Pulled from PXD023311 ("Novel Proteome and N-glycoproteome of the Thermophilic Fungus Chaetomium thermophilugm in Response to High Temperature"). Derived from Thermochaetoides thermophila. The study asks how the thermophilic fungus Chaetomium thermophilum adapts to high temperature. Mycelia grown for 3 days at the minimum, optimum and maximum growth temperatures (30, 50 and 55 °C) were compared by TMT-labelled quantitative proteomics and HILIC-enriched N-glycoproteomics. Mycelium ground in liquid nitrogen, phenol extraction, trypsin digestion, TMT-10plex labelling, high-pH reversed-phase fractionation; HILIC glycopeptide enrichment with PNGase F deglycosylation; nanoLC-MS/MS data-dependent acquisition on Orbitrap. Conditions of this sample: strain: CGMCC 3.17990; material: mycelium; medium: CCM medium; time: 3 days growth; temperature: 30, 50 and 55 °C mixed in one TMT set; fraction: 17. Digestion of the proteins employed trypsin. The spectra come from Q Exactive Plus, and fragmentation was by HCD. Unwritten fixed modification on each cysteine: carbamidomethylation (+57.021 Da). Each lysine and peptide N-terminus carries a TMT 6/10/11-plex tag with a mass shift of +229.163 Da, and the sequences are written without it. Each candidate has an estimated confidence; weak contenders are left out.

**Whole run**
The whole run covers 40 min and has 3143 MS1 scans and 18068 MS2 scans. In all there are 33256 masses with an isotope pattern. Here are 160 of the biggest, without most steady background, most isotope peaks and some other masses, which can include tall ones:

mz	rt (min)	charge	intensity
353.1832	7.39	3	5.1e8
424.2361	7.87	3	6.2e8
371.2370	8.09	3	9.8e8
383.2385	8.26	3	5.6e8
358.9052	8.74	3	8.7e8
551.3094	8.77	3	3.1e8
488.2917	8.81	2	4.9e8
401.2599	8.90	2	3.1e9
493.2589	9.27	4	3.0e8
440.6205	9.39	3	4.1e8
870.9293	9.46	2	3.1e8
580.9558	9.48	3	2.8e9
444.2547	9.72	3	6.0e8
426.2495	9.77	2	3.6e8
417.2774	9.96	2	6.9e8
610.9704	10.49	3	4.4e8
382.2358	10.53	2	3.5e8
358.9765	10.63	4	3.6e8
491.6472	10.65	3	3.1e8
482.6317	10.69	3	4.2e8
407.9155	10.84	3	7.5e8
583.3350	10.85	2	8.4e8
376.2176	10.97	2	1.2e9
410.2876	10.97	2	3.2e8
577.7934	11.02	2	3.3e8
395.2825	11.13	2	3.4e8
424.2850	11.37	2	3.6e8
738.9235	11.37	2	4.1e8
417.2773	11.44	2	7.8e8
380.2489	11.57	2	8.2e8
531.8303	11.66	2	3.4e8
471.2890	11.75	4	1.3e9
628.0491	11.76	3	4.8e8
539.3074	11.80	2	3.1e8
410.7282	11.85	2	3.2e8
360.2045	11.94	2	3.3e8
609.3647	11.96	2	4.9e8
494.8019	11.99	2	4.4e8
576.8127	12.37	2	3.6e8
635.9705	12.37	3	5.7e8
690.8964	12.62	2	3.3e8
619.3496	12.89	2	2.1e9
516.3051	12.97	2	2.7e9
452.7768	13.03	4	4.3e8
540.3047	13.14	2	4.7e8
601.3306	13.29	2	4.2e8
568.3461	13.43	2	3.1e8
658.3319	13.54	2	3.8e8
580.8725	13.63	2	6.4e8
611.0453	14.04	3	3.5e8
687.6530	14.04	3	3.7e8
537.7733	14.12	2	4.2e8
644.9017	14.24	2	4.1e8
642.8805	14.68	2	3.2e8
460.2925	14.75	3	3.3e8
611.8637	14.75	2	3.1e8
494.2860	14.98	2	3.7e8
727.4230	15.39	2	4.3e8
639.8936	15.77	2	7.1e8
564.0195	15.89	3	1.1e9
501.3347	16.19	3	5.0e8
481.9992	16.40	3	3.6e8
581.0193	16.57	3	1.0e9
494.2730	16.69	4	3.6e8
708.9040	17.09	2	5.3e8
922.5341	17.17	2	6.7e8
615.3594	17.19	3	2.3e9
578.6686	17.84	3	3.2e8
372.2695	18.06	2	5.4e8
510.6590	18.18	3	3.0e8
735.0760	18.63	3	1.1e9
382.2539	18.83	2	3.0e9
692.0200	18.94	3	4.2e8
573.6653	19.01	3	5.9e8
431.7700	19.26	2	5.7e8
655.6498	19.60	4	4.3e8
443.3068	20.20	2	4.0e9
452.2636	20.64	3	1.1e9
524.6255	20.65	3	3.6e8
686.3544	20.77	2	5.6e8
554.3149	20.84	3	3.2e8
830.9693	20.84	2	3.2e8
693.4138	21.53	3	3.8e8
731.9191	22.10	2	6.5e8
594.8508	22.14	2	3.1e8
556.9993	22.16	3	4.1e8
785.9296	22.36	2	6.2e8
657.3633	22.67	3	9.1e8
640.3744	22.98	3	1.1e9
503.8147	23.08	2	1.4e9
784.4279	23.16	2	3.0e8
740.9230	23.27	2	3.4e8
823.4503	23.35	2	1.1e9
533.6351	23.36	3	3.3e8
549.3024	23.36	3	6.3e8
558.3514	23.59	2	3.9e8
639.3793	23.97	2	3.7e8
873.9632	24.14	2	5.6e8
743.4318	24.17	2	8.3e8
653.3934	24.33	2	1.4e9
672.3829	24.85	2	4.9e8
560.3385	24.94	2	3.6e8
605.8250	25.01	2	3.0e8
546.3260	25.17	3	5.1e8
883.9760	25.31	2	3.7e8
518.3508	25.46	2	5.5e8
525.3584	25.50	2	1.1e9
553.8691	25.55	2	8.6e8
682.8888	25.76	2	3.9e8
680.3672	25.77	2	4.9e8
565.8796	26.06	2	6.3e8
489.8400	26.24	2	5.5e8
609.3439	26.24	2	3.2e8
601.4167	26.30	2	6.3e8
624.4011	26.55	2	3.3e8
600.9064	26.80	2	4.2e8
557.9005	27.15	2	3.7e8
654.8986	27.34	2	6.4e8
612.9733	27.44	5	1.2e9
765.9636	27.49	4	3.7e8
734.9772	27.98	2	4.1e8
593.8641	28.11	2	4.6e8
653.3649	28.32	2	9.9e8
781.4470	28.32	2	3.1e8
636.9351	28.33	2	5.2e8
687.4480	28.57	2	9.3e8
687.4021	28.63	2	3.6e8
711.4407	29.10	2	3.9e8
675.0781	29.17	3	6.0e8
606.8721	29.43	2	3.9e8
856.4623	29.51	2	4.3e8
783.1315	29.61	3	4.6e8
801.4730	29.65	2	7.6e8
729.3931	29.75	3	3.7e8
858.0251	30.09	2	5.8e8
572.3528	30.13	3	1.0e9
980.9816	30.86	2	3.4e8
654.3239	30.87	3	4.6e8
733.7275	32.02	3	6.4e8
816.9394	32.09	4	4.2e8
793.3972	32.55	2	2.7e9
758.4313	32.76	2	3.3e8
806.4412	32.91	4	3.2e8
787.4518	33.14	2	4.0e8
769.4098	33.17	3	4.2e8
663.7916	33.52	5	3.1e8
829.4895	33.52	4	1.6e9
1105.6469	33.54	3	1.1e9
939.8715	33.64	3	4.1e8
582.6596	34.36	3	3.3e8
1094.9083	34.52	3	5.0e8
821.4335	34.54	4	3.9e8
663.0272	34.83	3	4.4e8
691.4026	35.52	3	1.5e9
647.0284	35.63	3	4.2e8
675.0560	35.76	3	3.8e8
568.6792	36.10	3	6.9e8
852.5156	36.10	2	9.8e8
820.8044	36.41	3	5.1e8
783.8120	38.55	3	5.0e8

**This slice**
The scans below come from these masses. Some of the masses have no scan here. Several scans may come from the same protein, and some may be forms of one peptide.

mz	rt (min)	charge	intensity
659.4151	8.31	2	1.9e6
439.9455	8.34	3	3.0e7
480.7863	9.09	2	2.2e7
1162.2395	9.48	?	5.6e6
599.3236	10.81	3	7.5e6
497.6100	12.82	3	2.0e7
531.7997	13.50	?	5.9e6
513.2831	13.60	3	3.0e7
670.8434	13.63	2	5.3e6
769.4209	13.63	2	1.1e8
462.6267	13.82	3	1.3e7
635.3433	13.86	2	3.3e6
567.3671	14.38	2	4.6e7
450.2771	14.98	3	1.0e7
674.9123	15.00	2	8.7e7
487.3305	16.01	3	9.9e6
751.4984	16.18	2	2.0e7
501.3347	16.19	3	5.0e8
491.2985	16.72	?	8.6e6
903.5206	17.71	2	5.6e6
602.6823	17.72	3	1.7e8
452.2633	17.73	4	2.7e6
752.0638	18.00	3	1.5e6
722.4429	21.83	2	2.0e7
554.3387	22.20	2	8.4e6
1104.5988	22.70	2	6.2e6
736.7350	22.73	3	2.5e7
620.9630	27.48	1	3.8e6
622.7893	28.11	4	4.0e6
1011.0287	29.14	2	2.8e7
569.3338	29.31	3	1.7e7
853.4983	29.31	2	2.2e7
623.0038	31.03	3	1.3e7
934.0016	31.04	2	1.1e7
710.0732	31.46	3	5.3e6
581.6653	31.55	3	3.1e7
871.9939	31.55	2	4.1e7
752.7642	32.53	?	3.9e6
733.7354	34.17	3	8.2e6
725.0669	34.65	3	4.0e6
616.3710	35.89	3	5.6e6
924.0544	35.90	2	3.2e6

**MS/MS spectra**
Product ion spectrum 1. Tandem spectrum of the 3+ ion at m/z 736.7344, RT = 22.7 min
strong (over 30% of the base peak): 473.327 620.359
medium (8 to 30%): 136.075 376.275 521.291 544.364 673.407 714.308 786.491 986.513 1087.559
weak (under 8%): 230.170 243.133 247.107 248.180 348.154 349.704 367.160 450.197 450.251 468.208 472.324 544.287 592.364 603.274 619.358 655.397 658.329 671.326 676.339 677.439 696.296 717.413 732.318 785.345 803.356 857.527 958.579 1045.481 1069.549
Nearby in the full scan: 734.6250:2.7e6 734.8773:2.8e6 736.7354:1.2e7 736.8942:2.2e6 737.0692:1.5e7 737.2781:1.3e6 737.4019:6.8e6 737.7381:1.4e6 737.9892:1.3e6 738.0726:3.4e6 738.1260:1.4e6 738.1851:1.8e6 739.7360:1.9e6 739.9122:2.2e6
Ions assigned: 136.075 imm Y; 230.170 whole tag; 243.133 int. IE; 367.160 int. PPGD; 376.275 y(1)+; 450.251 b(2)+; 468.208 int. PPGDT; 473.327 y(2)+; 521.291 b(3)+; 544.364 y(3)+; 592.364 a(4)+; 620.359 b(4)+; 655.397 y(4)-H2O+; 673.407 y(4)+; 717.413 b(5)+; 786.491 y(5)+; 857.527 y(6)+; 958.579 y(7)+; 986.513 b(8)+; 1069.549 b(9)-H2O+; 1087.559 b(9)+
Best candidate: GYAVPPGDTYTAIEAPK, 99%
From: NADH-ubiquinone oxidoreductase 49 kDa subunit-like protein (CTHT_0057080, G0SCG0, Chaetomium thermophilum)

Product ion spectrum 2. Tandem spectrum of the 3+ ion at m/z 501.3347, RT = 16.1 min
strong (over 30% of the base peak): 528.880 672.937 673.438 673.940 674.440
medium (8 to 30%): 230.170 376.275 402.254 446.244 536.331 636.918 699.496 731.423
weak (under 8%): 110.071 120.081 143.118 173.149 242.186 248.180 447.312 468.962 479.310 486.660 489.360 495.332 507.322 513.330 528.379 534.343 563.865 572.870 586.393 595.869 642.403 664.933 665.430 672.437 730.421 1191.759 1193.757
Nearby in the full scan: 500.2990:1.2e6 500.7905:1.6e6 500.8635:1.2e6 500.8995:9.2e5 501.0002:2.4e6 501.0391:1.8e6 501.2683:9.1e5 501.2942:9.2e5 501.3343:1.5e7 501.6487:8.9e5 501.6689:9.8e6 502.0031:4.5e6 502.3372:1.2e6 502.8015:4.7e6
Ions assigned: 230.170 whole tag; 376.275 y(1)+; 402.254 b(3)++; 446.244 b(2)+; 489.360 y(2)+; 495.332 parent-H2O+++; 507.322 b(5)++; 528.880 y(5)++; 563.865 b(6)++; 586.393 y(6)++; 699.496 y(4)+
Best candidate: TDKPLLK, 99%
From: 60S ribosomal protein L2-like protein (CTHT_0023090, G0S4P8, Chaetomium thermophilum)

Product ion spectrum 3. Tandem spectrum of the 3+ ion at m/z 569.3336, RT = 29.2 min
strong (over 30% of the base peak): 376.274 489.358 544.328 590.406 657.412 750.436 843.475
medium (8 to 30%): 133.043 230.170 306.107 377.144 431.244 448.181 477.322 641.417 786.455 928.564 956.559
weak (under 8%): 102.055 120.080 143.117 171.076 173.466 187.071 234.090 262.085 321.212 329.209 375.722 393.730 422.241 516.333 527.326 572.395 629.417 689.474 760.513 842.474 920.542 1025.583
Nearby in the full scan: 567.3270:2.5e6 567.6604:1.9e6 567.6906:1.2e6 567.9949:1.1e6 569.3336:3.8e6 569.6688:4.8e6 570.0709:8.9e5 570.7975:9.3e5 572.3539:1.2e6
Ions assigned: 102.055 imm E; 133.043 imm C(cam); 187.071 int. EG; 230.170 whole tag; 234.090 int. CT-CO; 262.085 int. CT; 375.722 y(4)++; 376.274 y(1)+; 431.244 b(2)+; 489.358 y(2)+; 516.333 a(3)+; 544.328 b(3)+; 572.395 y(3)-H2O+; 590.406 y(3)+; 629.417 a(4)+; 657.412 b(4)+; 750.436 y(4)+; 786.455 b(5)+; 843.475 b(6)+; 920.542 y(6)+; 928.564 a(7)+; 956.559 b(7)+
Best candidate: NSLIEGLCTLK, 99%
From: COP9 signalosome complex subunit 4 (CTHT_0003680, G0RZP3, Chaetomium thermophilum)

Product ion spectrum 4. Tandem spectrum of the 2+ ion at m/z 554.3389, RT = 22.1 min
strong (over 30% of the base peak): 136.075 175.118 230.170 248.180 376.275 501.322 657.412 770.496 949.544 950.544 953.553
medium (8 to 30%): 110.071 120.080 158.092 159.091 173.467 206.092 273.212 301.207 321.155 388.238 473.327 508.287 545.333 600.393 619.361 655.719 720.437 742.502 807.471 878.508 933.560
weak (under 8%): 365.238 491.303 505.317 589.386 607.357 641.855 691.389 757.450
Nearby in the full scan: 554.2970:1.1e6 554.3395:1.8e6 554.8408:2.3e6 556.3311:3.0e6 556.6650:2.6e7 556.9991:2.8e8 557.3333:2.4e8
Ions assigned: 136.075 imm Y; 158.092 y(1)-NH3+; 175.118 y(1)+; 230.170 whole tag; 273.212 a(1)+; 301.207 b(1)+; 321.155 y(2)-NH3+; 388.238 b(2)+; 473.327 a(3)+; 501.322 b(3)+; 508.287 y(4)+; 545.333 parent-H2O++; 600.393 b(4)+; 607.357 y(5)+; 657.412 b(5)+; 720.437 y(6)+; 742.502 a(6)+; 770.496 b(6)+; 807.471 y(7)+; 933.560 b(7)+
Best candidate: ASLVGLYR, 99%
From: Nuclear transport factor 2 (CTHT_0042790, G0SAM3, Chaetomium thermophilum)

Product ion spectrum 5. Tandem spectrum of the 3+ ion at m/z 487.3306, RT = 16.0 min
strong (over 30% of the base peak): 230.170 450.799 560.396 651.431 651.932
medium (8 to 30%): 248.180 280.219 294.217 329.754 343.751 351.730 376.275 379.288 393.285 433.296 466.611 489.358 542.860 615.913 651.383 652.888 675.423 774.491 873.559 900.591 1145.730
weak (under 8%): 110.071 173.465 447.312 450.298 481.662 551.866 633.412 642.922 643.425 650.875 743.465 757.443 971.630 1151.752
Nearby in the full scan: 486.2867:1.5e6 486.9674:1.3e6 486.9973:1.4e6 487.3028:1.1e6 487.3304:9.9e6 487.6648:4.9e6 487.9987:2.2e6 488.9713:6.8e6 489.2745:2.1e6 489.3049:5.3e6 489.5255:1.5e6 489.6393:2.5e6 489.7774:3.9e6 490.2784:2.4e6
Ions assigned: 230.170 whole tag; 294.217 b(1)++; 343.751 b(2)++; 376.275 y(1)+; 393.285 b(3)++; 450.799 b(4)++; 489.358 y(2)+; 542.860 b(6)++; 560.396 y(3)+; 675.423 y(4)+; 774.491 y(5)+; 873.559 y(6)+; 900.591 b(4)+; 971.630 b(5)+
Best candidate: KVVDAIK, 99%
From: Proliferating cell nuclear antigen (CTHT_0061010, G0SF70, Chaetomium thermophilum)

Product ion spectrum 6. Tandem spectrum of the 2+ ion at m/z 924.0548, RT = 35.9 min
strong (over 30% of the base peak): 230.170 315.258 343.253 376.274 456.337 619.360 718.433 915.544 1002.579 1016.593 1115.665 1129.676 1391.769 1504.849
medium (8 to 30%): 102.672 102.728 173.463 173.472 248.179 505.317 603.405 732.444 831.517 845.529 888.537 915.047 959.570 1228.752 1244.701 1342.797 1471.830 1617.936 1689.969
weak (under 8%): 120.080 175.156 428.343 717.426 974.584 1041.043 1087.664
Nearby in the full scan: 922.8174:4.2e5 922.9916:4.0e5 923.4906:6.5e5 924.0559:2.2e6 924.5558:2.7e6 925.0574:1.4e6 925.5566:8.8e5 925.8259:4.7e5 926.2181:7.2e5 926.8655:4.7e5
Ions assigned: 120.080 imm F; 230.170 whole tag; 315.258 a(1)+; 343.253 b(1)+; 376.274 y(1)+; 428.343 a(2)+; 456.337 b(2)+; 505.317 y(2)+; 603.405 b(3)+; 619.360 y(3)+; 718.433 b(4)+; 732.444 y(4)+; 831.517 b(5)+; 845.529 y(5)+; 888.537 b(6)+; 915.047 parent-H2O++; 915.544 parent-NH3++; 959.570 y(6)+; 974.584 a(7)+; 1002.579 b(7)+; 1016.593 y(7)+; 1087.664 a(8)+; 1115.665 b(8)+; 1129.676 y(8)+; 1228.752 b(9)+; 1244.701 y(9)+; 1342.797 b(10)+; 1391.769 y(10)+; 1471.830 b(11)+; 1504.849 y(11)+
Best candidate: IIFDLGNLINEK, 99%
From: Peptide N-acetyl-beta-D-glucosaminyl asparaginase amidase A N-terminal domain-containing protein (CTHT_0051300, G0SDC6, Chaetomium thermophilum)

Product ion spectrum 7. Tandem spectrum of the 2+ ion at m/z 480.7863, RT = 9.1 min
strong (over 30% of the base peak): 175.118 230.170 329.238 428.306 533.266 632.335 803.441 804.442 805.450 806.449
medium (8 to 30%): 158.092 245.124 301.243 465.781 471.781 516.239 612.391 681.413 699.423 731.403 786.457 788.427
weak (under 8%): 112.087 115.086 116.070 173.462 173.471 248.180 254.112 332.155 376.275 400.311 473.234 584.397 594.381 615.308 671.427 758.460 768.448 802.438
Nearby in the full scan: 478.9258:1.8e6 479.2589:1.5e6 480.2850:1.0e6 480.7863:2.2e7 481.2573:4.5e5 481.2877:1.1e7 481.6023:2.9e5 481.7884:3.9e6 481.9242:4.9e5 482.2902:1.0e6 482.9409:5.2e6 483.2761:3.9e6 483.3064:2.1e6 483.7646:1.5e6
Ions assigned: 112.087 imm R-NH3; 158.092 y(1)-NH3+; 175.118 y(1)+; 230.170 whole tag; 245.124 y(2)-NH3+; 301.243 a(1)+; 329.238 b(1)+; 332.155 y(3)-NH3+; 400.311 a(2)+; 428.306 b(2)+; 471.781 parent-H2O++; 516.239 y(5)-NH3+; 533.266 y(5)+; 584.397 a(4)+; 594.381 b(4)-H2O+; 612.391 b(4)+; 615.308 y(6)-NH3+; 632.335 y(6)+; 671.427 a(5)+; 681.413 b(5)-H2O+; 699.423 b(5)+; 758.460 a(6)+; 768.448 b(6)-H2O+; 786.457 b(6)+
Best candidate: VVPSSSR, 99%
From: 60S ribosomal protein L2-like protein (CTHT_0023090, G0S4P8, Chaetomium thermophilum)

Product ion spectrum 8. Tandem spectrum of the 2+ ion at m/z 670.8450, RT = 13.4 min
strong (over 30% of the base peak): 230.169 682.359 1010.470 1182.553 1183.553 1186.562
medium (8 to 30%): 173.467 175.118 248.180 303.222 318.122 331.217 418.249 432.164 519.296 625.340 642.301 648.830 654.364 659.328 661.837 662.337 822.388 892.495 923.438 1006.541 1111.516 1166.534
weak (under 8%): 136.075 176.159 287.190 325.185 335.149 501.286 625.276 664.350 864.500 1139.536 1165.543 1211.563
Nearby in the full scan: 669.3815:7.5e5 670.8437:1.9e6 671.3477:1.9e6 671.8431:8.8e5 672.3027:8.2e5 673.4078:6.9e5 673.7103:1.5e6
Ions assigned: 136.075 imm Y; 175.118 y(1)+; 230.169 whole tag; 303.222 a(1)+; 318.122 y(2)-NH3+; 325.185 int. PLN; 331.217 b(1)+; 335.149 y(2)+; 418.249 b(2)+; 432.164 y(3)-NH3+; 501.286 b(3)-H2O+; 519.296 b(3)+; 642.301 y(5)-NH3+; 654.364 a(4)+; 659.328 y(5)+; 661.837 parent-H2O++; 662.337 parent-NH3++; 664.350 b(4)-H2O+; 682.359 b(4)+; 822.388 y(6)+; 864.500 a(6)+; 892.495 b(6)+; 923.438 y(7)+; 1006.541 b(7)+; 1010.470 y(8)+
Best candidate: TSTYPLNCR, 99%
From: Homoserine kinase (CTHT_0062710, G0SE72, Chaetomium thermophilum)

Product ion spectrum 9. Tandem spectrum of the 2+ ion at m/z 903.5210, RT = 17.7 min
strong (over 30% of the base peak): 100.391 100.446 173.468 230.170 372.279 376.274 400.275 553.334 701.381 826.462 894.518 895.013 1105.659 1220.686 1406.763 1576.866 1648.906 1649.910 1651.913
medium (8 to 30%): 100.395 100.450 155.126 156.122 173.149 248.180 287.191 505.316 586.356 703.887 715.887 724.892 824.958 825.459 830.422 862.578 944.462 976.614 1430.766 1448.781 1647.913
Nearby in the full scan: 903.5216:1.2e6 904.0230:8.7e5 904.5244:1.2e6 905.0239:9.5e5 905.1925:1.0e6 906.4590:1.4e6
Ions assigned: 230.170 whole tag; 287.191 b(1)+; 372.279 a(2)+; 376.274 y(1)+; 400.275 b(2)+; 505.316 y(2)+; 553.334 y(5)++; 586.356 b(3)+; 701.381 b(4)+; 703.887 y(7)++; 715.887 b(8)++; 830.422 b(5)+; 862.578 y(3)+; 894.518 parent-H2O++; 895.013 parent-NH3++; 944.462 b(6)+; 976.614 y(4)+; 1105.659 y(5)+; 1220.686 y(6)+; 1406.763 y(7)+; 1430.766 b(8)+
Best candidate: GIWDENKEK, 99%
From: 2-oxoisovalerate dehydrogenase subunit alpha (CTHT_0043530, G0S8V2, Chaetomium thermophilum)

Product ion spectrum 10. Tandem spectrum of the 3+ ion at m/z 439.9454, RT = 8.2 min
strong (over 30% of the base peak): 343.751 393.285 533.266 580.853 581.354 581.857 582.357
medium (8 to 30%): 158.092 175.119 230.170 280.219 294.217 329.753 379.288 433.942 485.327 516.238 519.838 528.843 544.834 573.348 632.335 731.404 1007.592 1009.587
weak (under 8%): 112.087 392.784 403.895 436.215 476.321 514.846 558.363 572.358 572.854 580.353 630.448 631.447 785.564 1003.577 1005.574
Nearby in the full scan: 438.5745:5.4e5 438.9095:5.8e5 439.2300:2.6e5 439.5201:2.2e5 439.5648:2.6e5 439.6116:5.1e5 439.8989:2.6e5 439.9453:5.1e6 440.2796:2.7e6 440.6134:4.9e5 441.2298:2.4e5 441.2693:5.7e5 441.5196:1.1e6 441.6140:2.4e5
Compared with scan 7, the neutral mass is about 357.26 Da heavier. Recurring here: scan 7's y(1)+, y(5)+ and y(6)+. Shifted by that mass: that scan's b(2)+ to 785.564 (b(3)+ here).
Ions assigned: 112.087 imm R-NH3; 158.092 y(1)-NH3+; 175.119 y(1)+; 230.170 whole tag; 294.217 b(1)++; 343.751 b(2)++; 393.285 b(3)++; 433.942 parent-H2O+++; 436.215 y(4)+; 476.321 b(5)-H2O++; 485.327 b(5)++; 516.238 y(5)-NH3+; 519.838 b(6)-H2O++; 528.843 b(6)++; 533.266 y(5)+; 572.358 b(7)++; 572.854 b(7)++ isotope; 632.335 y(6)+; 731.404 y(7)+; 785.564 b(3)+
Best candidate: KVVPSSSR, 99%
From: 60S ribosomal protein L2-like protein (CTHT_0023090, G0S4P8, Chaetomium thermophilum)

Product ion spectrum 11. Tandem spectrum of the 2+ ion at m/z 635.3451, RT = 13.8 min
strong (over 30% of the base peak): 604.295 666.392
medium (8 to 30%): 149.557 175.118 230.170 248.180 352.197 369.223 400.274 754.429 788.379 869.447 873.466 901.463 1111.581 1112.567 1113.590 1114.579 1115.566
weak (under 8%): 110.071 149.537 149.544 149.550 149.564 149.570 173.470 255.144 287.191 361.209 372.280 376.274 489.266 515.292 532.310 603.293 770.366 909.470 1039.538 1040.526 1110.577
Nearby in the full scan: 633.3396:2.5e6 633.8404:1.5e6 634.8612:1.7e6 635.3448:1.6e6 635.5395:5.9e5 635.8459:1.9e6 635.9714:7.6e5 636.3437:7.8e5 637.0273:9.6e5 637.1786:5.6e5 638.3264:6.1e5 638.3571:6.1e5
Ions assigned: 175.118 y(1)+; 230.170 whole tag; 255.144 y(2)-NH3+; 352.197 y(3)-NH3+; 361.209 b(1)+; 369.223 y(3)+; 489.266 b(2)+; 604.295 b(3)+; 666.392 y(6)+; 770.366 b(5)-H2O+; 788.379 b(5)+; 873.466 a(6)+; 901.463 b(6)+; 909.470 y(8)+
Best candidate: MQDPSIPPR, 99%
From: 2-oxoisovalerate dehydrogenase subunit alpha (CTHT_0043530, G0S8V2, Chaetomium thermophilum)

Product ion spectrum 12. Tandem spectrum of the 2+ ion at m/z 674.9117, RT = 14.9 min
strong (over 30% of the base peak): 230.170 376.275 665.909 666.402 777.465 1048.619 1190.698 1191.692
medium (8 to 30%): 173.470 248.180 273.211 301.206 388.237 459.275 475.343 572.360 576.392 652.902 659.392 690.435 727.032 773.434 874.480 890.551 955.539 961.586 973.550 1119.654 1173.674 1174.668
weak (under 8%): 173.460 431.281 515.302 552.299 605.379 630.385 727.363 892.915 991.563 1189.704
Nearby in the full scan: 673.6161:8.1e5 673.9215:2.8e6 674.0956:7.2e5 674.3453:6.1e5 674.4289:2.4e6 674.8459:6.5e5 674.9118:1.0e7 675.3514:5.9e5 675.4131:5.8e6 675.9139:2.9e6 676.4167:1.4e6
Ions assigned: 230.170 whole tag; 273.211 a(1)+; 301.206 b(1)+; 376.275 y(1)+; 388.237 b(2)+; 431.281 a(3)+; 459.275 b(3)+; 475.343 y(2)+; 572.360 b(4)+; 576.392 y(3)+; 659.392 b(5)+; 665.909 parent-H2O++; 666.402 parent-NH3++; 690.435 y(4)+; 773.434 b(6)+; 777.465 y(5)+; 874.480 b(7)+; 890.551 y(6)+; 955.539 b(8)-H2O+; 961.586 y(7)+; 973.550 b(8)+; 1048.619 y(8)+
Best candidate: ASALSNTVK, 99%
From: Proliferating cell nuclear antigen (CTHT_0061010, G0SF70, Chaetomium thermophilum)

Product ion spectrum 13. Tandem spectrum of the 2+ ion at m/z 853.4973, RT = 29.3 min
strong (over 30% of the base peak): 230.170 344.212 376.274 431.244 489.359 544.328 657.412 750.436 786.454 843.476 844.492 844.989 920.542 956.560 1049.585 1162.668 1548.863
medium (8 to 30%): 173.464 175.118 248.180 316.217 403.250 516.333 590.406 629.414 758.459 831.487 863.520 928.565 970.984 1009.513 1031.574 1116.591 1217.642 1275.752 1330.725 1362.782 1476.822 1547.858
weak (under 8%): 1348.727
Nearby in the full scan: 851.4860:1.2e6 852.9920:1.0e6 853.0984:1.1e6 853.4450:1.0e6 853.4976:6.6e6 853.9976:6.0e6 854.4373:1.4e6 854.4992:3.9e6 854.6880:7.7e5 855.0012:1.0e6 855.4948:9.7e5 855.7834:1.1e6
Same neutral mass as scan 3, in a different charge state and at about the same time. Recurring here: that scan's b(5)+, b(6)+, b(7)+, y(1)+, y(2)+, y(3)+, y(4)+ and y(6)+.
Ions assigned: 230.170 whole tag; 316.217 a(1)+; 344.212 b(1)+; 376.274 y(1)+; 403.250 a(2)+; 431.244 b(2)+; 489.359 y(2)+; 516.333 a(3)+; 544.328 b(3)+; 590.406 y(3)+; 629.414 a(4)+; 657.412 b(4)+; 750.436 y(4)+; 758.459 a(5)+; 786.454 b(5)+; 843.476 b(6)+; 844.492 parent-H2O++; 844.989 parent-NH3++; 863.520 y(5)+; 920.542 y(6)+; 928.565 a(7)+; 956.560 b(7)+; 1031.574 y(7)-H2O+; 1049.585 y(7)+; 1116.591 b(8)+; 1162.668 y(8)+; 1217.642 b(9)+; 1275.752 y(9)+; 1330.725 b(10)+; 1362.782 y(10)+
Best candidate: NSLIEGLCTLK, 99%
From: COP9 signalosome complex subunit 4 (CTHT_0003680, G0RZP3, Chaetomium thermophilum)

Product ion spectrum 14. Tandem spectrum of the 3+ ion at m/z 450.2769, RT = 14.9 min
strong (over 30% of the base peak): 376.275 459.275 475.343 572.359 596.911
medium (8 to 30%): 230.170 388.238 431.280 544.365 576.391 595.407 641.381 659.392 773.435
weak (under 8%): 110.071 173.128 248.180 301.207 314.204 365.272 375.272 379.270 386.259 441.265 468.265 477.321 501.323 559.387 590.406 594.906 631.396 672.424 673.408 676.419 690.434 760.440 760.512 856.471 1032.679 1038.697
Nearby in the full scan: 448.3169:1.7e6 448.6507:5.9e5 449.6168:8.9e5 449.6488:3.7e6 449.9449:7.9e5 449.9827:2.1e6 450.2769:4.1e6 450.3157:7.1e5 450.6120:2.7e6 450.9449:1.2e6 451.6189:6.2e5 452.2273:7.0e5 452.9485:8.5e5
The same neutral mass as scan 12, in a different charge state and at about the same time. Recurring here: scan 12's b(3)+, b(4)+, b(5)+, b(6)+, y(1)+, y(2)+, y(3)+ and y(4)+.
Ions assigned: 230.170 whole tag; 301.207 b(1)+; 376.275 y(1)+; 388.238 b(2)+; 431.280 a(3)+; 441.265 b(3)-H2O+; 459.275 b(3)+; 475.343 y(2)+; 544.365 a(4)+; 572.359 b(4)+; 576.391 y(3)+; 631.396 a(5)+; 641.381 b(5)-H2O+; 659.392 b(5)+; 672.424 y(4)-H2O+; 673.408 y(4)-NH3+; 690.434 y(4)+; 760.440 y(5)-NH3+; 773.435 b(6)+; 856.471 b(7)-H2O+
Best candidate: ASALSNTVK, 99%
From: Proliferating cell nuclear antigen (CTHT_0061010, G0SF70, Chaetomium thermophilum)

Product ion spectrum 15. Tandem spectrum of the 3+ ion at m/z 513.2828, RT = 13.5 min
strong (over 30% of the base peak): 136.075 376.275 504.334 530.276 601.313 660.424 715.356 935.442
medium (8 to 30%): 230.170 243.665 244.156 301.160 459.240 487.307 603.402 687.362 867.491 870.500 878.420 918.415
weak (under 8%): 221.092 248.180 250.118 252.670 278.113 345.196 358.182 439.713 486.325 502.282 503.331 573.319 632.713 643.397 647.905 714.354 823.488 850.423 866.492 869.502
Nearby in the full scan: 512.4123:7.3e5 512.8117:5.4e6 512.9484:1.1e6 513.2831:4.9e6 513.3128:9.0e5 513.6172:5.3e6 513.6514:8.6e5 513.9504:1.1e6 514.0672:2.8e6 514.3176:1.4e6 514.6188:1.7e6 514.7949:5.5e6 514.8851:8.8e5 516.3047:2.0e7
Ions assigned: 136.075 imm Y; 221.092 int. YG; 230.170 whole tag; 244.156 y(2)-NH3++; 250.118 int. NY-CO; 252.670 y(2)++; 278.113 int. NY; 345.196 b(1)+; 376.275 y(1)+; 459.240 b(2)+; 486.325 y(2)-H2O+; 487.307 y(2)-NH3+; 502.282 a(3)+; 504.334 y(2)+; 530.276 b(3)+; 573.319 a(4)+; 601.313 b(4)+; 603.402 y(3)+; 643.397 y(4)-NH3+; 660.424 y(4)+; 687.362 a(5)+; 715.356 b(5)+; 823.488 y(5)+; 850.423 a(6)+; 878.420 b(6)+; 918.415 b(7)-NH3+; 935.442 b(7)+
Best candidate: DNAANYGVQK, 99%
From: NADH-ubiquinone oxidoreductase 49 kDa subunit-like protein (CTHT_0057080, G0SCG0, Chaetomium thermophilum)

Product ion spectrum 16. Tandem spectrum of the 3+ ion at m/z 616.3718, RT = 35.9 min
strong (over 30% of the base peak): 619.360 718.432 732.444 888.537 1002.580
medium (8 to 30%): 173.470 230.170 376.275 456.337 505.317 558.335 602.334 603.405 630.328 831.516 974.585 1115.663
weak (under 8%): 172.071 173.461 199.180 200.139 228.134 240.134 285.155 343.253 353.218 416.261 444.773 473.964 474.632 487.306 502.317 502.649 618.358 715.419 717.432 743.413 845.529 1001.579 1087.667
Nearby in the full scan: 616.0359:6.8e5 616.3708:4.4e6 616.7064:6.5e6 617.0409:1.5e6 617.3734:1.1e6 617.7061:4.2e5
The same neutral mass as scan 6, at another charge and at about the same time. Shared peaks include that scan's b(6)+, b(7)+, b(8)+, y(1)+, y(2)+, y(3)+, y(4)+ and y(5)+.
Ions assigned: 172.071 int. GN; 200.139 int. NL-CO; 228.134 int. NL; 230.170 whole tag; 285.155 int. LGN; 343.253 b(1)+; 376.275 y(1)+; 456.337 b(2)+; 487.306 y(2)-H2O+; 505.317 y(2)+; 602.334 y(3)-NH3+; 603.405 b(3)+; 619.360 y(3)+; 715.419 y(4)-NH3+; 718.432 b(4)+; 732.444 y(4)+; 831.516 b(5)+; 845.529 y(5)+; 888.537 b(6)+; 974.585 a(7)+; 1002.580 b(7)+; 1087.667 a(8)+; 1115.663 b(8)+
Best candidate: IIFDLGNLINEK, 99%
From: Peptide N-acetyl-beta-D-glucosaminyl asparaginase amidase A N-terminal domain-containing protein (CTHT_0051300, G0SDC6, Chaetomium thermophilum)

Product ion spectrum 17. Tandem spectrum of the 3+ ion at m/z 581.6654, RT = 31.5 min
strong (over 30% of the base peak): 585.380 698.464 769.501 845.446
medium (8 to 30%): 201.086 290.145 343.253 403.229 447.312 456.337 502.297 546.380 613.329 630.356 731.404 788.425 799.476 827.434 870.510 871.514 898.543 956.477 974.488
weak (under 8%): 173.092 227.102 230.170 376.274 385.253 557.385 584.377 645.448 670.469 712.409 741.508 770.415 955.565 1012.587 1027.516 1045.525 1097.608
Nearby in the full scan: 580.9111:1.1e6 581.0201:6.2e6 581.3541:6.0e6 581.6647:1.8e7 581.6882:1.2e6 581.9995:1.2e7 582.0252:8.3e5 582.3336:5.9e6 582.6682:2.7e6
Ions assigned: 173.092 int. AE-CO; 201.086 int. AE; 230.170 whole tag; 290.145 y(2)+; 343.253 b(1)+; 403.229 y(3)+; 456.337 b(2)+; 502.297 y(4)+; 557.385 a(3)+; 585.380 b(3)+; 613.329 y(5)-NH3+; 630.356 y(5)+; 670.469 a(4)+; 698.464 b(4)+; 731.404 y(6)+; 741.508 a(5)+; 769.501 b(5)+; 770.415 y(7)-H2O+; 788.425 y(7)+; 827.434 y(8)-H2O+; 845.446 y(8)+; 898.543 b(6)+; 955.565 b(7)+; 956.477 y(9)-H2O+; 974.488 y(9)+; 1012.587 b(8)+; 1027.516 y(10)-H2O+; 1045.525 y(10)+
Best candidate: LLELAEGGTQVLRD, 99%
From: Homoserine kinase (CTHT_0062710, G0SE72, Chaetomium thermophilum)
Further peaks fit a co-eluting peptide: IDLLDAPEVVAK/3 at m/z 581.02, with 376.274 y(1)+; 447.312 y(2)+; 546.380 y(3)+; 645.448 y(4)+; 799.476 b(5)+; 870.510 b(6)+

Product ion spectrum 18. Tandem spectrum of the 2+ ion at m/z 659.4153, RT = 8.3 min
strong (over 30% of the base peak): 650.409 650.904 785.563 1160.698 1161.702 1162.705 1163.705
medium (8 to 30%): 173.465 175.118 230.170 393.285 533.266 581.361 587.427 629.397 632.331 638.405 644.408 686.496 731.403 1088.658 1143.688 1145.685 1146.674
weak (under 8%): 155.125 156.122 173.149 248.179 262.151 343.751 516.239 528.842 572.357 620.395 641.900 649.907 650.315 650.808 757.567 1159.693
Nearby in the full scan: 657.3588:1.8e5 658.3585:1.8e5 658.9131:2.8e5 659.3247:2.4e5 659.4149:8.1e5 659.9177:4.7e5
The same neutral mass as scan 10, in a different charge state and at about the same time. Recurring here: that scan's b(3)+, b(6)++, b(7)++, y(1)+, y(5)+, y(6)+ and y(7)+.
Ions assigned: 175.118 y(1)+; 230.170 whole tag; 262.151 y(2)+; 516.239 y(5)-NH3+; 528.842 b(6)++; 533.266 y(5)+; 572.357 b(7)++; 587.427 b(1)+; 632.331 y(6)+; 650.409 parent-H2O++; 650.904 parent-NH3++; 686.496 b(2)+; 731.403 y(7)+; 757.567 a(3)+; 785.563 b(3)+
Best candidate: KVVPSSSR, 99%
From: 60S ribosomal protein L2-like protein (CTHT_0023090, G0S4P8, Chaetomium thermophilum)

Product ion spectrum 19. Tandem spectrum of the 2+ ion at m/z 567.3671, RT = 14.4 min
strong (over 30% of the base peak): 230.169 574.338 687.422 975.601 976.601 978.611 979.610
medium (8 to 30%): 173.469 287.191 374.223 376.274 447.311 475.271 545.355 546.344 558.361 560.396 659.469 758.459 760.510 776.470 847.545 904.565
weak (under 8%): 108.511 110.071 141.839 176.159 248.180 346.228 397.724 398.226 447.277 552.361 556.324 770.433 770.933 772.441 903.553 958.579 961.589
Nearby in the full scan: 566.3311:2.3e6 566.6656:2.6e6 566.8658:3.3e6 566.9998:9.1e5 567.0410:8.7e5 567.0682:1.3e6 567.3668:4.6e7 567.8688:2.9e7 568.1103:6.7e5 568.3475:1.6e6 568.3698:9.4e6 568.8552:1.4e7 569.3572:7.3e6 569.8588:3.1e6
Ions assigned: 230.169 whole tag; 287.191 b(1)+; 346.228 a(2)+; 374.223 b(2)+; 376.274 y(1)+; 447.277 a(3)+; 447.311 y(2)+; 475.271 b(3)+; 546.344 a(4)+; 556.324 b(4)-H2O+; 558.361 parent-H2O++; 560.396 y(3)+; 574.338 b(4)+; 659.469 y(4)+; 687.422 b(5)+; 758.459 b(6)+; 760.510 y(5)+; 847.545 y(6)+
Best candidate: GSTVLAK, 99%
From: COP9 signalosome complex subunit 4 (CTHT_0003680, G0RZP3, Chaetomium thermophilum)

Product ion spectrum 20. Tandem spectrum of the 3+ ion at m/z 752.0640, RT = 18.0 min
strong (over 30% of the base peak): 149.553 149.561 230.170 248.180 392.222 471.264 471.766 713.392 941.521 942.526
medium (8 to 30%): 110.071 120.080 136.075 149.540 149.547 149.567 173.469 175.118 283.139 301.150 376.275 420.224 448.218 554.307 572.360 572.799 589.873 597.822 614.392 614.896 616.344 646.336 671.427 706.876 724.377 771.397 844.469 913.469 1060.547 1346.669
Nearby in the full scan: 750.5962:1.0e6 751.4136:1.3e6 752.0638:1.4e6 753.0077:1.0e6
Ions assigned: 110.071 imm H; 120.080 imm F; 175.118 y(1)+; 230.170 whole tag; 554.307 b(8)++; 597.822 b(9)++; 616.344 y(6)+; 706.876 b(11)++; 713.392 y(7)+; 771.397 b(12)++; 913.469 y(9)+; 1060.547 y(10)+
Best candidate: RDHAVALDSFAEPGSLPSR, 90%
From: Autophagy-related protein 13 (CTHT_0042310, G0SAH5, Chaetomium thermophilum)

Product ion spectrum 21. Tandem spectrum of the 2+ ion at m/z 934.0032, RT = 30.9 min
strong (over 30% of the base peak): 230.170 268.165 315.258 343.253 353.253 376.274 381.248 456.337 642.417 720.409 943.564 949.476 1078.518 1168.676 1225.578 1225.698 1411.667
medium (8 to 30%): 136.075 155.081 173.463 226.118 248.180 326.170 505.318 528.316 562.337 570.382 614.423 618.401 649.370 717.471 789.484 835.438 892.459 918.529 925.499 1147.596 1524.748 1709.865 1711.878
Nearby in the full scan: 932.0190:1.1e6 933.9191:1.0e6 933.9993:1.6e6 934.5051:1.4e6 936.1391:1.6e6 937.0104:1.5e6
Ions assigned: 230.170 whole tag; 315.258 a(1)+; 343.253 b(1)+; 376.274 y(1)+; 456.337 b(2)+; 505.318 y(2)+; 562.337 y(3)+; 614.423 a(3)+; 642.417 b(3)+; 649.370 y(4)+; 720.409 y(5)+; 789.484 b(4)+; 835.438 y(6)+; 892.459 y(7)+; 918.529 b(5)+; 949.476 y(8)+; 1078.518 y(9)+; 1147.596 b(8)+; 1225.578 y(10)+; 1411.667 y(11)+; 1524.748 y(12)+
Best candidate: IIWFEGGDASGEK, 99%
From: COP9 signalosome complex subunit 4 (CTHT_0003680, G0RZP3, Chaetomium thermophilum)

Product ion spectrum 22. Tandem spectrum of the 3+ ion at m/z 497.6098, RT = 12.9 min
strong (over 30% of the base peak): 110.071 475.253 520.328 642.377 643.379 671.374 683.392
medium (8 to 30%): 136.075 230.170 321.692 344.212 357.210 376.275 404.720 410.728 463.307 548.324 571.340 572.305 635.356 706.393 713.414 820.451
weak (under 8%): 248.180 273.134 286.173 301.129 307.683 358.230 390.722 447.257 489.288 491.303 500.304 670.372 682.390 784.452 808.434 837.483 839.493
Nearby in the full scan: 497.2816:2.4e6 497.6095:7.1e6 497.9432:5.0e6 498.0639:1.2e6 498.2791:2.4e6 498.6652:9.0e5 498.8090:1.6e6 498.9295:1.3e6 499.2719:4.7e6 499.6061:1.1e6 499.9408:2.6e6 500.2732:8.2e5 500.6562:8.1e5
Ions assigned: 110.071 imm H; 136.075 imm Y; 230.170 whole tag; 273.134 int. HY-CO; 301.129 int. HY; 344.212 b(1)+; 376.275 y(1)+; 404.720 b(5)++; 410.728 y(5)++; 447.257 a(2)+; 463.307 y(2)+; 475.253 b(2)+; 520.328 y(3)+; 572.305 b(3)+; 643.379 a(4)+; 671.374 b(4)+; 683.392 y(4)+; 808.434 b(5)+; 820.451 y(5)+
Best candidate: NMPVHYGSK, 99%
From: 2-oxoisovalerate dehydrogenase subunit alpha (CTHT_0043530, G0S8V2, Chaetomium thermophilum)

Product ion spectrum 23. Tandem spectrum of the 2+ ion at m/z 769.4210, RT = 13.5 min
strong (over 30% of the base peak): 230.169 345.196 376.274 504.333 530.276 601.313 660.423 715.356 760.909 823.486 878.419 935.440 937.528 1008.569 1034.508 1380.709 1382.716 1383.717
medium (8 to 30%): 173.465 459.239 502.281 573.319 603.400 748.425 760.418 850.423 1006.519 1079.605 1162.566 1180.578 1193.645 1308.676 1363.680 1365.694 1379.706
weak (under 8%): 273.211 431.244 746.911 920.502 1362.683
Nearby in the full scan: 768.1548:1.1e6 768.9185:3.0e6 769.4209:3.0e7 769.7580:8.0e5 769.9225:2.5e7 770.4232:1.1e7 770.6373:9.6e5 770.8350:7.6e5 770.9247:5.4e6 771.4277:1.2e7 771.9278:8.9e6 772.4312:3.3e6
Same neutral mass as scan 15, at another charge and at about the same time. Recurring here: scan 15's b(5)+, b(6)+, b(7)+, y(1)+, y(2)+, y(3)+, y(4)+ and y(5)+.
Ions assigned: 230.169 whole tag; 345.196 b(1)+; 376.274 y(1)+; 431.244 a(2)+; 459.239 b(2)+; 502.281 a(3)+; 504.333 y(2)+; 530.276 b(3)+; 573.319 a(4)+; 601.313 b(4)+; 603.400 y(3)+; 660.423 y(4)+; 715.356 b(5)+; 760.418 parent-H2O++; 760.909 parent-NH3++; 823.486 y(5)+; 850.423 a(6)+; 878.419 b(6)+; 920.502 y(6)-NH3+; 935.440 b(7)+; 937.528 y(6)+; 1006.519 a(8)+; 1008.569 y(7)+; 1034.508 b(8)+; 1079.605 y(8)+; 1162.566 b(9)+; 1193.645 y(9)+
Best candidate: DNAANYGVQK, 99%
From: NADH-ubiquinone oxidoreductase 49 kDa subunit-like protein (CTHT_0057080, G0SCG0, Chaetomium thermophilum)

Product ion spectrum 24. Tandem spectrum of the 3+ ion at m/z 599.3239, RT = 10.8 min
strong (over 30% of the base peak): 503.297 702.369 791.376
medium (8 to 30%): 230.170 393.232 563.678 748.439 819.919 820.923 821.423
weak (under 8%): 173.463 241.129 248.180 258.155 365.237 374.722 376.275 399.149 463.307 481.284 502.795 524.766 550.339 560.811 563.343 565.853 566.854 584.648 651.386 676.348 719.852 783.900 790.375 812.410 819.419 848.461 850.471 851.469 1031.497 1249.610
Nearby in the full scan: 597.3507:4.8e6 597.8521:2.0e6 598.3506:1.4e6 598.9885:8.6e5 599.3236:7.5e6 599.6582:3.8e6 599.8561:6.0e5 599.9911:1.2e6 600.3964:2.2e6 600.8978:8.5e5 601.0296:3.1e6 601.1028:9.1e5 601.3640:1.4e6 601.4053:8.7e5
Ions assigned: 230.170 whole tag; 258.155 int. TR; 365.237 a(1)+; 374.722 y(5)++; 376.275 y(1)+; 393.232 b(1)+; 399.149 int. PGED; 463.307 y(2)+; 503.297 y(7)++; 524.766 b(7)++; 550.339 y(3)+; 560.811 y(8)++; 651.386 y(4)+; 676.348 b(4)+; 702.369 y(11)++; 748.439 y(5)+; 791.376 b(5)+; 1031.497 b(7)-NH3+
Best candidate: YPGEDTRPTSSK, 99%
From: Autophagy-related protein (CTHT_0057390, G0SCI8, Chaetomium thermophilum)

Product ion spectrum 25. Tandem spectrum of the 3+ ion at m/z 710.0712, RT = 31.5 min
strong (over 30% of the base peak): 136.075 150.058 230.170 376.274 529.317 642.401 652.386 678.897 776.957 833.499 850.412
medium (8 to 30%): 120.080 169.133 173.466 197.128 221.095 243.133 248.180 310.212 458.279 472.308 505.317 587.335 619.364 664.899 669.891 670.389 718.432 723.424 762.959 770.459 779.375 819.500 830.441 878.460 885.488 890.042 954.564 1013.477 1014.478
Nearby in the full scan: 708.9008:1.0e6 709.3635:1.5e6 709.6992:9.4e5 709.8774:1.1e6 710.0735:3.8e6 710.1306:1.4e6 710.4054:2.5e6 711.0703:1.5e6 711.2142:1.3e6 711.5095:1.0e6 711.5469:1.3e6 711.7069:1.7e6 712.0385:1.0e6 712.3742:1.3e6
Ions assigned: 150.058 y(1)+; 169.133 int. PV-CO; 197.128 int. PV; 221.095 y(2)+; 230.170 whole tag; 243.133 int. IE; 310.212 int. PVL; 458.279 b(2)+; 472.308 int. GGK; 529.317 b(3)+; 587.335 int. DGGK; 642.401 b(4)+; 669.891 b(9)-H2O++; 670.389 b(9)-NH3++; 678.897 b(9)++; 770.459 b(5)+; 776.957 b(11)++; 833.499 b(12)++; 885.488 b(6)+; 890.042 b(13)++; 954.564 b(14)++
Best candidate: DLALQDGGKPVLIEAM, 99%
From: 2-oxoisovalerate dehydrogenase subunit alpha (CTHT_0043530, G0S8V2, Chaetomium thermophilum)

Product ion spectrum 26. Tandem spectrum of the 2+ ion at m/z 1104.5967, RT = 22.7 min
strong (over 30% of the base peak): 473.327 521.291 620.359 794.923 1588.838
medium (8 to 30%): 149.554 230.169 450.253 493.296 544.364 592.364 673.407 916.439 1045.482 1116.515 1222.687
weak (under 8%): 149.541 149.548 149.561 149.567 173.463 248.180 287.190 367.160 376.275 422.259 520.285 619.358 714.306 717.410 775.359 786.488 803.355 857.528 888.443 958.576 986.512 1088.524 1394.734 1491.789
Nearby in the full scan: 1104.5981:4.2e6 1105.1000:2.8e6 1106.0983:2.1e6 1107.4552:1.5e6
The same neutral mass as scan 1, at another charge and at about the same time. Shared peaks include scan 1's b(8)+, y(1)+, y(2)+, y(3)+, y(4)+, y(5)+, y(6)+ and y(7)+.
Ions assigned: 230.169 whole tag; 287.190 b(1)+; 367.160 int. PPGD; 376.275 y(1)+; 422.259 a(2)+; 450.253 b(2)+; 473.327 y(2)+; 493.296 a(3)+; 521.291 b(3)+; 544.364 y(3)+; 592.364 a(4)+; 620.359 b(4)+; 673.407 y(4)+; 717.410 b(5)+; 786.488 y(5)+; 794.923 y(13)++; 857.528 y(6)+; 958.576 y(7)+; 986.512 b(8)+; 1222.687 y(9)+; 1394.734 y(11)+; 1491.789 y(12)+; 1588.838 y(13)+
Best candidate: GYAVPPGDTYTAIEAPK, 99%
From: NADH-ubiquinone oxidoreductase 49 kDa subunit-like protein (CTHT_0057080, G0SCG0, Chaetomium thermophilum)

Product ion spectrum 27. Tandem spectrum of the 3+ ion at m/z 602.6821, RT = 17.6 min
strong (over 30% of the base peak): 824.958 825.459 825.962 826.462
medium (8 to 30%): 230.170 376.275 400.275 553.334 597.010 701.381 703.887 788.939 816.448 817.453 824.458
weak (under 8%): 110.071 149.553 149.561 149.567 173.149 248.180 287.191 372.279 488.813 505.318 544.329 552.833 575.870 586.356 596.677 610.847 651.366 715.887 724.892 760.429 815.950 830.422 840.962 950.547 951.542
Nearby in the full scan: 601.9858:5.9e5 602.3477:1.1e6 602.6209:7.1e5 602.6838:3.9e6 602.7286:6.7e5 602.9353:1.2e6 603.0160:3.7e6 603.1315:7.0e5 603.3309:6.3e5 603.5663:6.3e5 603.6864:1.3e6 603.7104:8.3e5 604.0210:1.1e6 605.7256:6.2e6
Same neutral mass as scan 9, at another charge and at about the same time. Recurring here: that scan's b(3)+, b(4)+, b(5)+, b(8)++, y(1)+, y(2)+, y(5)++ and y(7)++.
Ions assigned: 230.170 whole tag; 287.191 b(1)+; 372.279 a(2)+; 376.275 y(1)+; 400.275 b(2)+; 488.813 y(4)++; 505.318 y(2)+; 544.329 y(5)-H2O++; 553.334 y(5)++; 586.356 b(3)+; 596.677 parent-H2O+++; 597.010 parent-NH3+++; 610.847 y(6)++; 651.366 b(7)++; 701.381 b(4)+; 703.887 y(7)++; 715.887 b(8)++; 760.429 y(8)++; 830.422 b(5)+
Best candidate: GIWDENKEK, 99%
From: 2-oxoisovalerate dehydrogenase subunit alpha (CTHT_0043530, G0S8V2, Chaetomium thermophilum)

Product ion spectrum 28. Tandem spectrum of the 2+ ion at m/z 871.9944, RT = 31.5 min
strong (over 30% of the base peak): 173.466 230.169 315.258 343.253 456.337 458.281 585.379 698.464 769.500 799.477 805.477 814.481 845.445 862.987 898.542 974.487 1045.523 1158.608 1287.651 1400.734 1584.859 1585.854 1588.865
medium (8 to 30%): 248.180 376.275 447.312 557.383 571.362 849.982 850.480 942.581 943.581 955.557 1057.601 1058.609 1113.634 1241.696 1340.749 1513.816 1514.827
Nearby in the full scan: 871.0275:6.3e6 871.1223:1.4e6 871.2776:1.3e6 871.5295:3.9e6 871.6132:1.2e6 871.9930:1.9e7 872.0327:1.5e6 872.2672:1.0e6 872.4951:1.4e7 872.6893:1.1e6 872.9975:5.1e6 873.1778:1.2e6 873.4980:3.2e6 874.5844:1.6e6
The same neutral mass as scan 17, at another charge and at about the same time. Recurring here: scan 17's b(3)+, b(4)+, b(5)+, b(6)+, b(7)+, y(8)+, y(9)+ and y(10)+.
Ions assigned: 230.169 whole tag; 315.258 a(1)+; 343.253 b(1)+; 456.337 b(2)+; 557.383 a(3)+; 585.379 b(3)+; 698.464 b(4)+; 769.500 b(5)+; 805.477 b(13)++; 845.445 y(8)+; 862.987 parent-H2O++; 898.542 b(6)+; 955.557 b(7)+; 974.487 y(9)+; 1045.523 y(10)+; 1113.634 b(9)+; 1158.608 y(11)+; 1241.696 b(10)+; 1287.651 y(12)+; 1340.749 b(11)+; 1400.734 y(13)+
Best candidate: LLELAEGGTQVLRD, 99%
From: Homoserine kinase (CTHT_0062710, G0SE72, Chaetomium thermophilum)
Further peaks fit a co-eluting peptide: IDLLDAPEVVAK/2 at m/z 871.03, with 376.275 y(1)+; 447.312 y(2)+; 458.281 b(2)+; 571.362 b(3)+; 799.477 b(5)+; 942.581 y(7)+; 1057.601 y(8)+

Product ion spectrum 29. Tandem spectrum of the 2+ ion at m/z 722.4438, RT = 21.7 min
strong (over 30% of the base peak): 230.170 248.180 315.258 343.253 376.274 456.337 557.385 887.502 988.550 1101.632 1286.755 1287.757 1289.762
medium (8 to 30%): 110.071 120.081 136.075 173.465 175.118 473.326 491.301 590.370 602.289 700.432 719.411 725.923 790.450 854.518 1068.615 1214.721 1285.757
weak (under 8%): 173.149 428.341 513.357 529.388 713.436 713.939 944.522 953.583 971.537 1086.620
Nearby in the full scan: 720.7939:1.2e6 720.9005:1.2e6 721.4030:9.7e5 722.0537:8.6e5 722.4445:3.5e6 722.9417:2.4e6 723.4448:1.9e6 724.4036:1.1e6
Ions assigned: 230.170 whole tag; 315.258 a(1)+; 343.253 b(1)+; 376.274 y(1)+; 428.341 a(2)+; 456.337 b(2)+; 491.301 y(2)+; 529.388 a(3)+; 557.385 b(3)+; 590.370 y(3)+; 713.436 parent-H2O++; 713.939 parent-H2O++ isotope; 719.411 y(4)+; 790.450 y(5)+; 854.518 b(6)+; 887.502 y(6)+; 953.583 b(7)+; 988.550 y(7)+; 1068.615 b(8)+; 1101.632 y(8)+
Best candidate: IITPAEVDK, 99%
From: COP9 signalosome complex subunit 4 (CTHT_0003680, G0RZP3, Chaetomium thermophilum)

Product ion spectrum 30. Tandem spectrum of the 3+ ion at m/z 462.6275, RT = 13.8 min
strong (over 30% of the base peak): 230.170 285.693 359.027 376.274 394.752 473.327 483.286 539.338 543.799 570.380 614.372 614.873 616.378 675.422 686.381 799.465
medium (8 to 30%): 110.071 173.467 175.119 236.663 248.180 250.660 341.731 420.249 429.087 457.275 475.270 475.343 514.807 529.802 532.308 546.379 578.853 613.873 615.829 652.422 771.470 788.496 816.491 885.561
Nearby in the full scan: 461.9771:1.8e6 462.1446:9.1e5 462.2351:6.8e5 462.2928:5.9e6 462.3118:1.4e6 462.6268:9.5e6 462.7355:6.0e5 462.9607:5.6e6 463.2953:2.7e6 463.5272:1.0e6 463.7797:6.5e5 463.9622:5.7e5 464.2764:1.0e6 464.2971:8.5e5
Ions assigned: 230.170 whole tag; 285.693 y(3)++; 376.274 y(1)+; 457.275 b(6)++; 473.327 y(2)+; 532.308 b(2)-NH3+; 570.380 y(3)+; 686.381 b(4)-NH3+; 788.496 a(5)+; 799.465 b(5)-NH3+; 816.491 b(5)+
Best candidate: YRPGLPPK, 70% or RNPIEAVK as its M+1 isotope, 15% or anything else, 15%
More than one sequence is compatible with the scan.
From: Mitochondrial ribosomal protein s24-like protein (CTHT_0010550, G0S0M5, Chaetomium thermophilum), if the peptide is right

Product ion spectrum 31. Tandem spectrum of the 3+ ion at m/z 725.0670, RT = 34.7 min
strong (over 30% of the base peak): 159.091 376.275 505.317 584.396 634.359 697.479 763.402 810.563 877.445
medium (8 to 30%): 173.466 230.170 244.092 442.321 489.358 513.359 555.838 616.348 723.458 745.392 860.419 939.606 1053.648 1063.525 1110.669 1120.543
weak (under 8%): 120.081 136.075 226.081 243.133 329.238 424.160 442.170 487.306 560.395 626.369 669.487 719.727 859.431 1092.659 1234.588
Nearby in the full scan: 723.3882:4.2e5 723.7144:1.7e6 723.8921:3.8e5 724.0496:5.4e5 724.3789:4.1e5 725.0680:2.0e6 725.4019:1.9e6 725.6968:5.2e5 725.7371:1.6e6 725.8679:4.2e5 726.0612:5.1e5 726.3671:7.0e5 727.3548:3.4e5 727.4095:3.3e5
Ions assigned: 159.091 imm W; 226.081 int. EN-H2O; 230.170 whole tag; 243.133 int. LE; 244.092 int. EN; 329.238 b(1)+; 376.275 y(1)+; 442.321 b(2)+; 487.306 y(2)-H2O+; 505.317 y(2)+; 513.359 b(3)+; 584.396 b(4)+; 616.348 y(3)-H2O+; 634.359 y(3)+; 669.487 a(5)+; 697.479 b(5)+; 745.392 y(4)-H2O+; 763.402 y(4)+; 810.563 b(6)+; 859.431 y(5)-H2O+; 860.419 y(5)-NH3+; 877.445 y(5)+; 939.606 b(7)+; 1053.648 b(8)+; 1063.525 y(6)+; 1092.659 b(9)-H2O+; 1110.669 b(9)+; 1120.543 y(7)+; 1234.588 y(8)+
Best candidate: VLAAILENGWNEEEK, 99%
From: serine--tRNA ligase (CTHT_0007410, G0RYP4, Chaetomium thermophilum)

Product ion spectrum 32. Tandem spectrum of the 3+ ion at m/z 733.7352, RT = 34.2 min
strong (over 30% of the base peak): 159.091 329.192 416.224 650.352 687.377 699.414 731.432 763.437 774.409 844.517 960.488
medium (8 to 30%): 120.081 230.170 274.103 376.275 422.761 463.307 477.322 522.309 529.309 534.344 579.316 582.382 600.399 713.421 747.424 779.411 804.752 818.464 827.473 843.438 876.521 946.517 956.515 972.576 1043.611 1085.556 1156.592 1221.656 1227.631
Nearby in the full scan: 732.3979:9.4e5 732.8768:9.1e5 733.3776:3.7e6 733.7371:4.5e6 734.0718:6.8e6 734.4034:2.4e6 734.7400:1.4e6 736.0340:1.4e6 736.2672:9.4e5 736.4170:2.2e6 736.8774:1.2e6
Ions assigned: 230.170 whole tag; 329.192 y(3)+; 416.224 y(4)+; 529.309 y(5)+; 582.382 b(4)-H2O+; 699.414 y(7)+; 713.421 b(5)-H2O+; 731.432 b(5)+; 827.473 y(8)+; 844.517 b(6)+; 956.515 y(9)+; 972.576 b(7)+; 1043.611 b(8)+; 1085.556 y(10)+; 1156.592 y(11)+; 1227.631 y(12)+
Best candidate: VALSMIQAAEEQGLLSPGR, 99%
From: Cysteine synthase 2 (CTHT_0060870, G0SF56, Chaetomium thermophilum)

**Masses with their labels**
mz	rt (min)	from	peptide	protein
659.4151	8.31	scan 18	KVVPSSSR	60S ribosomal protein L2-like protein (G0S4P8)
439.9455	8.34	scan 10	KVVPSSSR	60S ribosomal protein L2-like protein (G0S4P8)
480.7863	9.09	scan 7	VVPSSSR	60S ribosomal protein L2-like protein (G0S4P8)
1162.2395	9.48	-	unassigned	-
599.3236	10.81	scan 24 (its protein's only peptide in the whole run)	YPGEDTRPTSSK	Autophagy-related protein (G0SCI8) (rests on one peptide)
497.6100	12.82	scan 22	NMPVHYGSK	2-oxoisovalerate dehydrogenase subunit alpha (G0S8V2)
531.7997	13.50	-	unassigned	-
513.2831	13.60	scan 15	DNAANYGVQK	NADH-ubiquinone oxidoreductase 49 kDa subunit-like protein (G0SCG0)
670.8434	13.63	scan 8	TSTYPLNCR	Homoserine kinase (G0SE72)
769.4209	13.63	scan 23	DNAANYGVQK	NADH-ubiquinone oxidoreductase 49 kDa subunit-like protein (G0SCG0)
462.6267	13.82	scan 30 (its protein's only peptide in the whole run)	YRPGLPPK (uncertain)	Mitochondrial ribosomal protein s24-like protein (G0S0M5), if the peptide is right (rests on one peptide)
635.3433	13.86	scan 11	MQDPSIPPR	2-oxoisovalerate dehydrogenase subunit alpha (G0S8V2)
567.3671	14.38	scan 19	GSTVLAK	COP9 signalosome complex subunit 4 (G0RZP3)
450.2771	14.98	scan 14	ASALSNTVK	CTHT_0061010
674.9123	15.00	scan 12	ASALSNTVK	CTHT_0061010
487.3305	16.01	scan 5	KVVDAIK	CTHT_0061010
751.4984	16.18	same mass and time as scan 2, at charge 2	TDKPLLK	60S ribosomal protein L2-like protein (G0S4P8)
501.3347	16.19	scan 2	TDKPLLK	60S ribosomal protein L2-like protein (G0S4P8)
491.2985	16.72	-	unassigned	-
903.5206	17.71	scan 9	GIWDENKEK	2-oxoisovalerate dehydrogenase subunit alpha (G0S8V2)
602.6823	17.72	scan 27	GIWDENKEK	2-oxoisovalerate dehydrogenase subunit alpha (G0S8V2)
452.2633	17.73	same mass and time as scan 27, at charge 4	GIWDENKEK	2-oxoisovalerate dehydrogenase subunit alpha (G0S8V2)
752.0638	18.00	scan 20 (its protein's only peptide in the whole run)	RDHAVALDSFAEPGSLPSR	Autophagy-related protein 13 (G0SAH5) (rests on one peptide)
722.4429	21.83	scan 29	IITPAEVDK	COP9 signalosome complex subunit 4 (G0RZP3)
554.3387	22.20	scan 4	ASLVGLYR	Nuclear transport factor 2 (G0SAM3)
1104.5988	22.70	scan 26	GYAVPPGDTYTAIEAPK	NADH-ubiquinone oxidoreductase 49 kDa subunit-like protein (G0SCG0)
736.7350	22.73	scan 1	GYAVPPGDTYTAIEAPK	NADH-ubiquinone oxidoreductase 49 kDa subunit-like protein (G0SCG0)
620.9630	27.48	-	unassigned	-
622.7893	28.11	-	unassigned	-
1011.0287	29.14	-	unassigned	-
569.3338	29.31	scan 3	NSLIEGLCTLK	COP9 signalosome complex subunit 4 (G0RZP3)
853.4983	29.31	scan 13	NSLIEGLCTLK	COP9 signalosome complex subunit 4 (G0RZP3)
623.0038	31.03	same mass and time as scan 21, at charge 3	IIWFEGGDASGEK	COP9 signalosome complex subunit 4 (G0RZP3)
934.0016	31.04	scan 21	IIWFEGGDASGEK	COP9 signalosome complex subunit 4 (G0RZP3)
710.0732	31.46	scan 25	DLALQDGGKPVLIEAM	2-oxoisovalerate dehydrogenase subunit alpha (G0S8V2)
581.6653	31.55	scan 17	LLELAEGGTQVLRD	Homoserine kinase (G0SE72)
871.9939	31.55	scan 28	LLELAEGGTQVLRD	Homoserine kinase (G0SE72)
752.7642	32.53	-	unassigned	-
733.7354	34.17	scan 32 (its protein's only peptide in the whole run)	VALSMIQAAEEQGLLSPGR	Cysteine synthase 2 (G0SF56) (rests on one peptide)
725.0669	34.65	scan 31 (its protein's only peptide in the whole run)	VLAAILENGWNEEEK	serine--tRNA ligase (G0RYP4) (rests on one peptide)
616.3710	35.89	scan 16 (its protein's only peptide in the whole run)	IIFDLGNLINEK	Peptide N-acetyl-beta-D-glucosaminyl asparaginase amidase A N-terminal domain-containing protein (G0SDC6) (rests on one peptide)
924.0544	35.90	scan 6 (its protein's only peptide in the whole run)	IIFDLGNLINEK	Peptide N-acetyl-beta-D-glucosaminyl asparaginase amidase A N-terminal domain-containing protein (G0SDC6) (rests on one peptide)

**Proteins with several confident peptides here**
- Scans 1, 15, 23 and 26: 2 peptides of NADH-ubiquinone oxidoreductase 49 kDa subunit-like protein (CTHT_0057080, G0SCG0, Chaetomium thermophilum). These scans cover residues 89-98 and 431-447 of its 506 residues.
- Scans 2, 7, 10 and 18: 3 peptides of 60S ribosomal protein L2-like protein (CTHT_0023090, G0S4P8, Chaetomium thermophilum). These scans cover residues 156-163 and 175-181 of its 254 residues.
- Scans 3, 13, 19, 21 and 29: 4 peptides of COP9 signalosome complex subunit 4 (CTHT_0003680, G0RZP3, Chaetomium thermophilum). These scans cover residues 101-111, 276-284, 300-306 and 362-374 of its 423 residues.
- Scans 5, 12 and 14: 2 peptides of Proliferating cell nuclear antigen (CTHT_0061010, G0SF70, Chaetomium thermophilum). These scans cover residues 14-20 and 218-226 of its 259 residues.
- Scans 8, 17 and 28: 2 peptides of Homoserine kinase (CTHT_0062710, G0SE72, Chaetomium thermophilum). These scans cover residues 44-52 and 344-357 of its 357 residues.
- Scans 9, 11, 22, 25 and 27: 4 peptides of 2-oxoisovalerate dehydrogenase subunit alpha (CTHT_0043530, G0S8V2, Chaetomium thermophilum). These scans cover residues 195-203, 233-241, 326-341 and 384-392 of its 508 residues.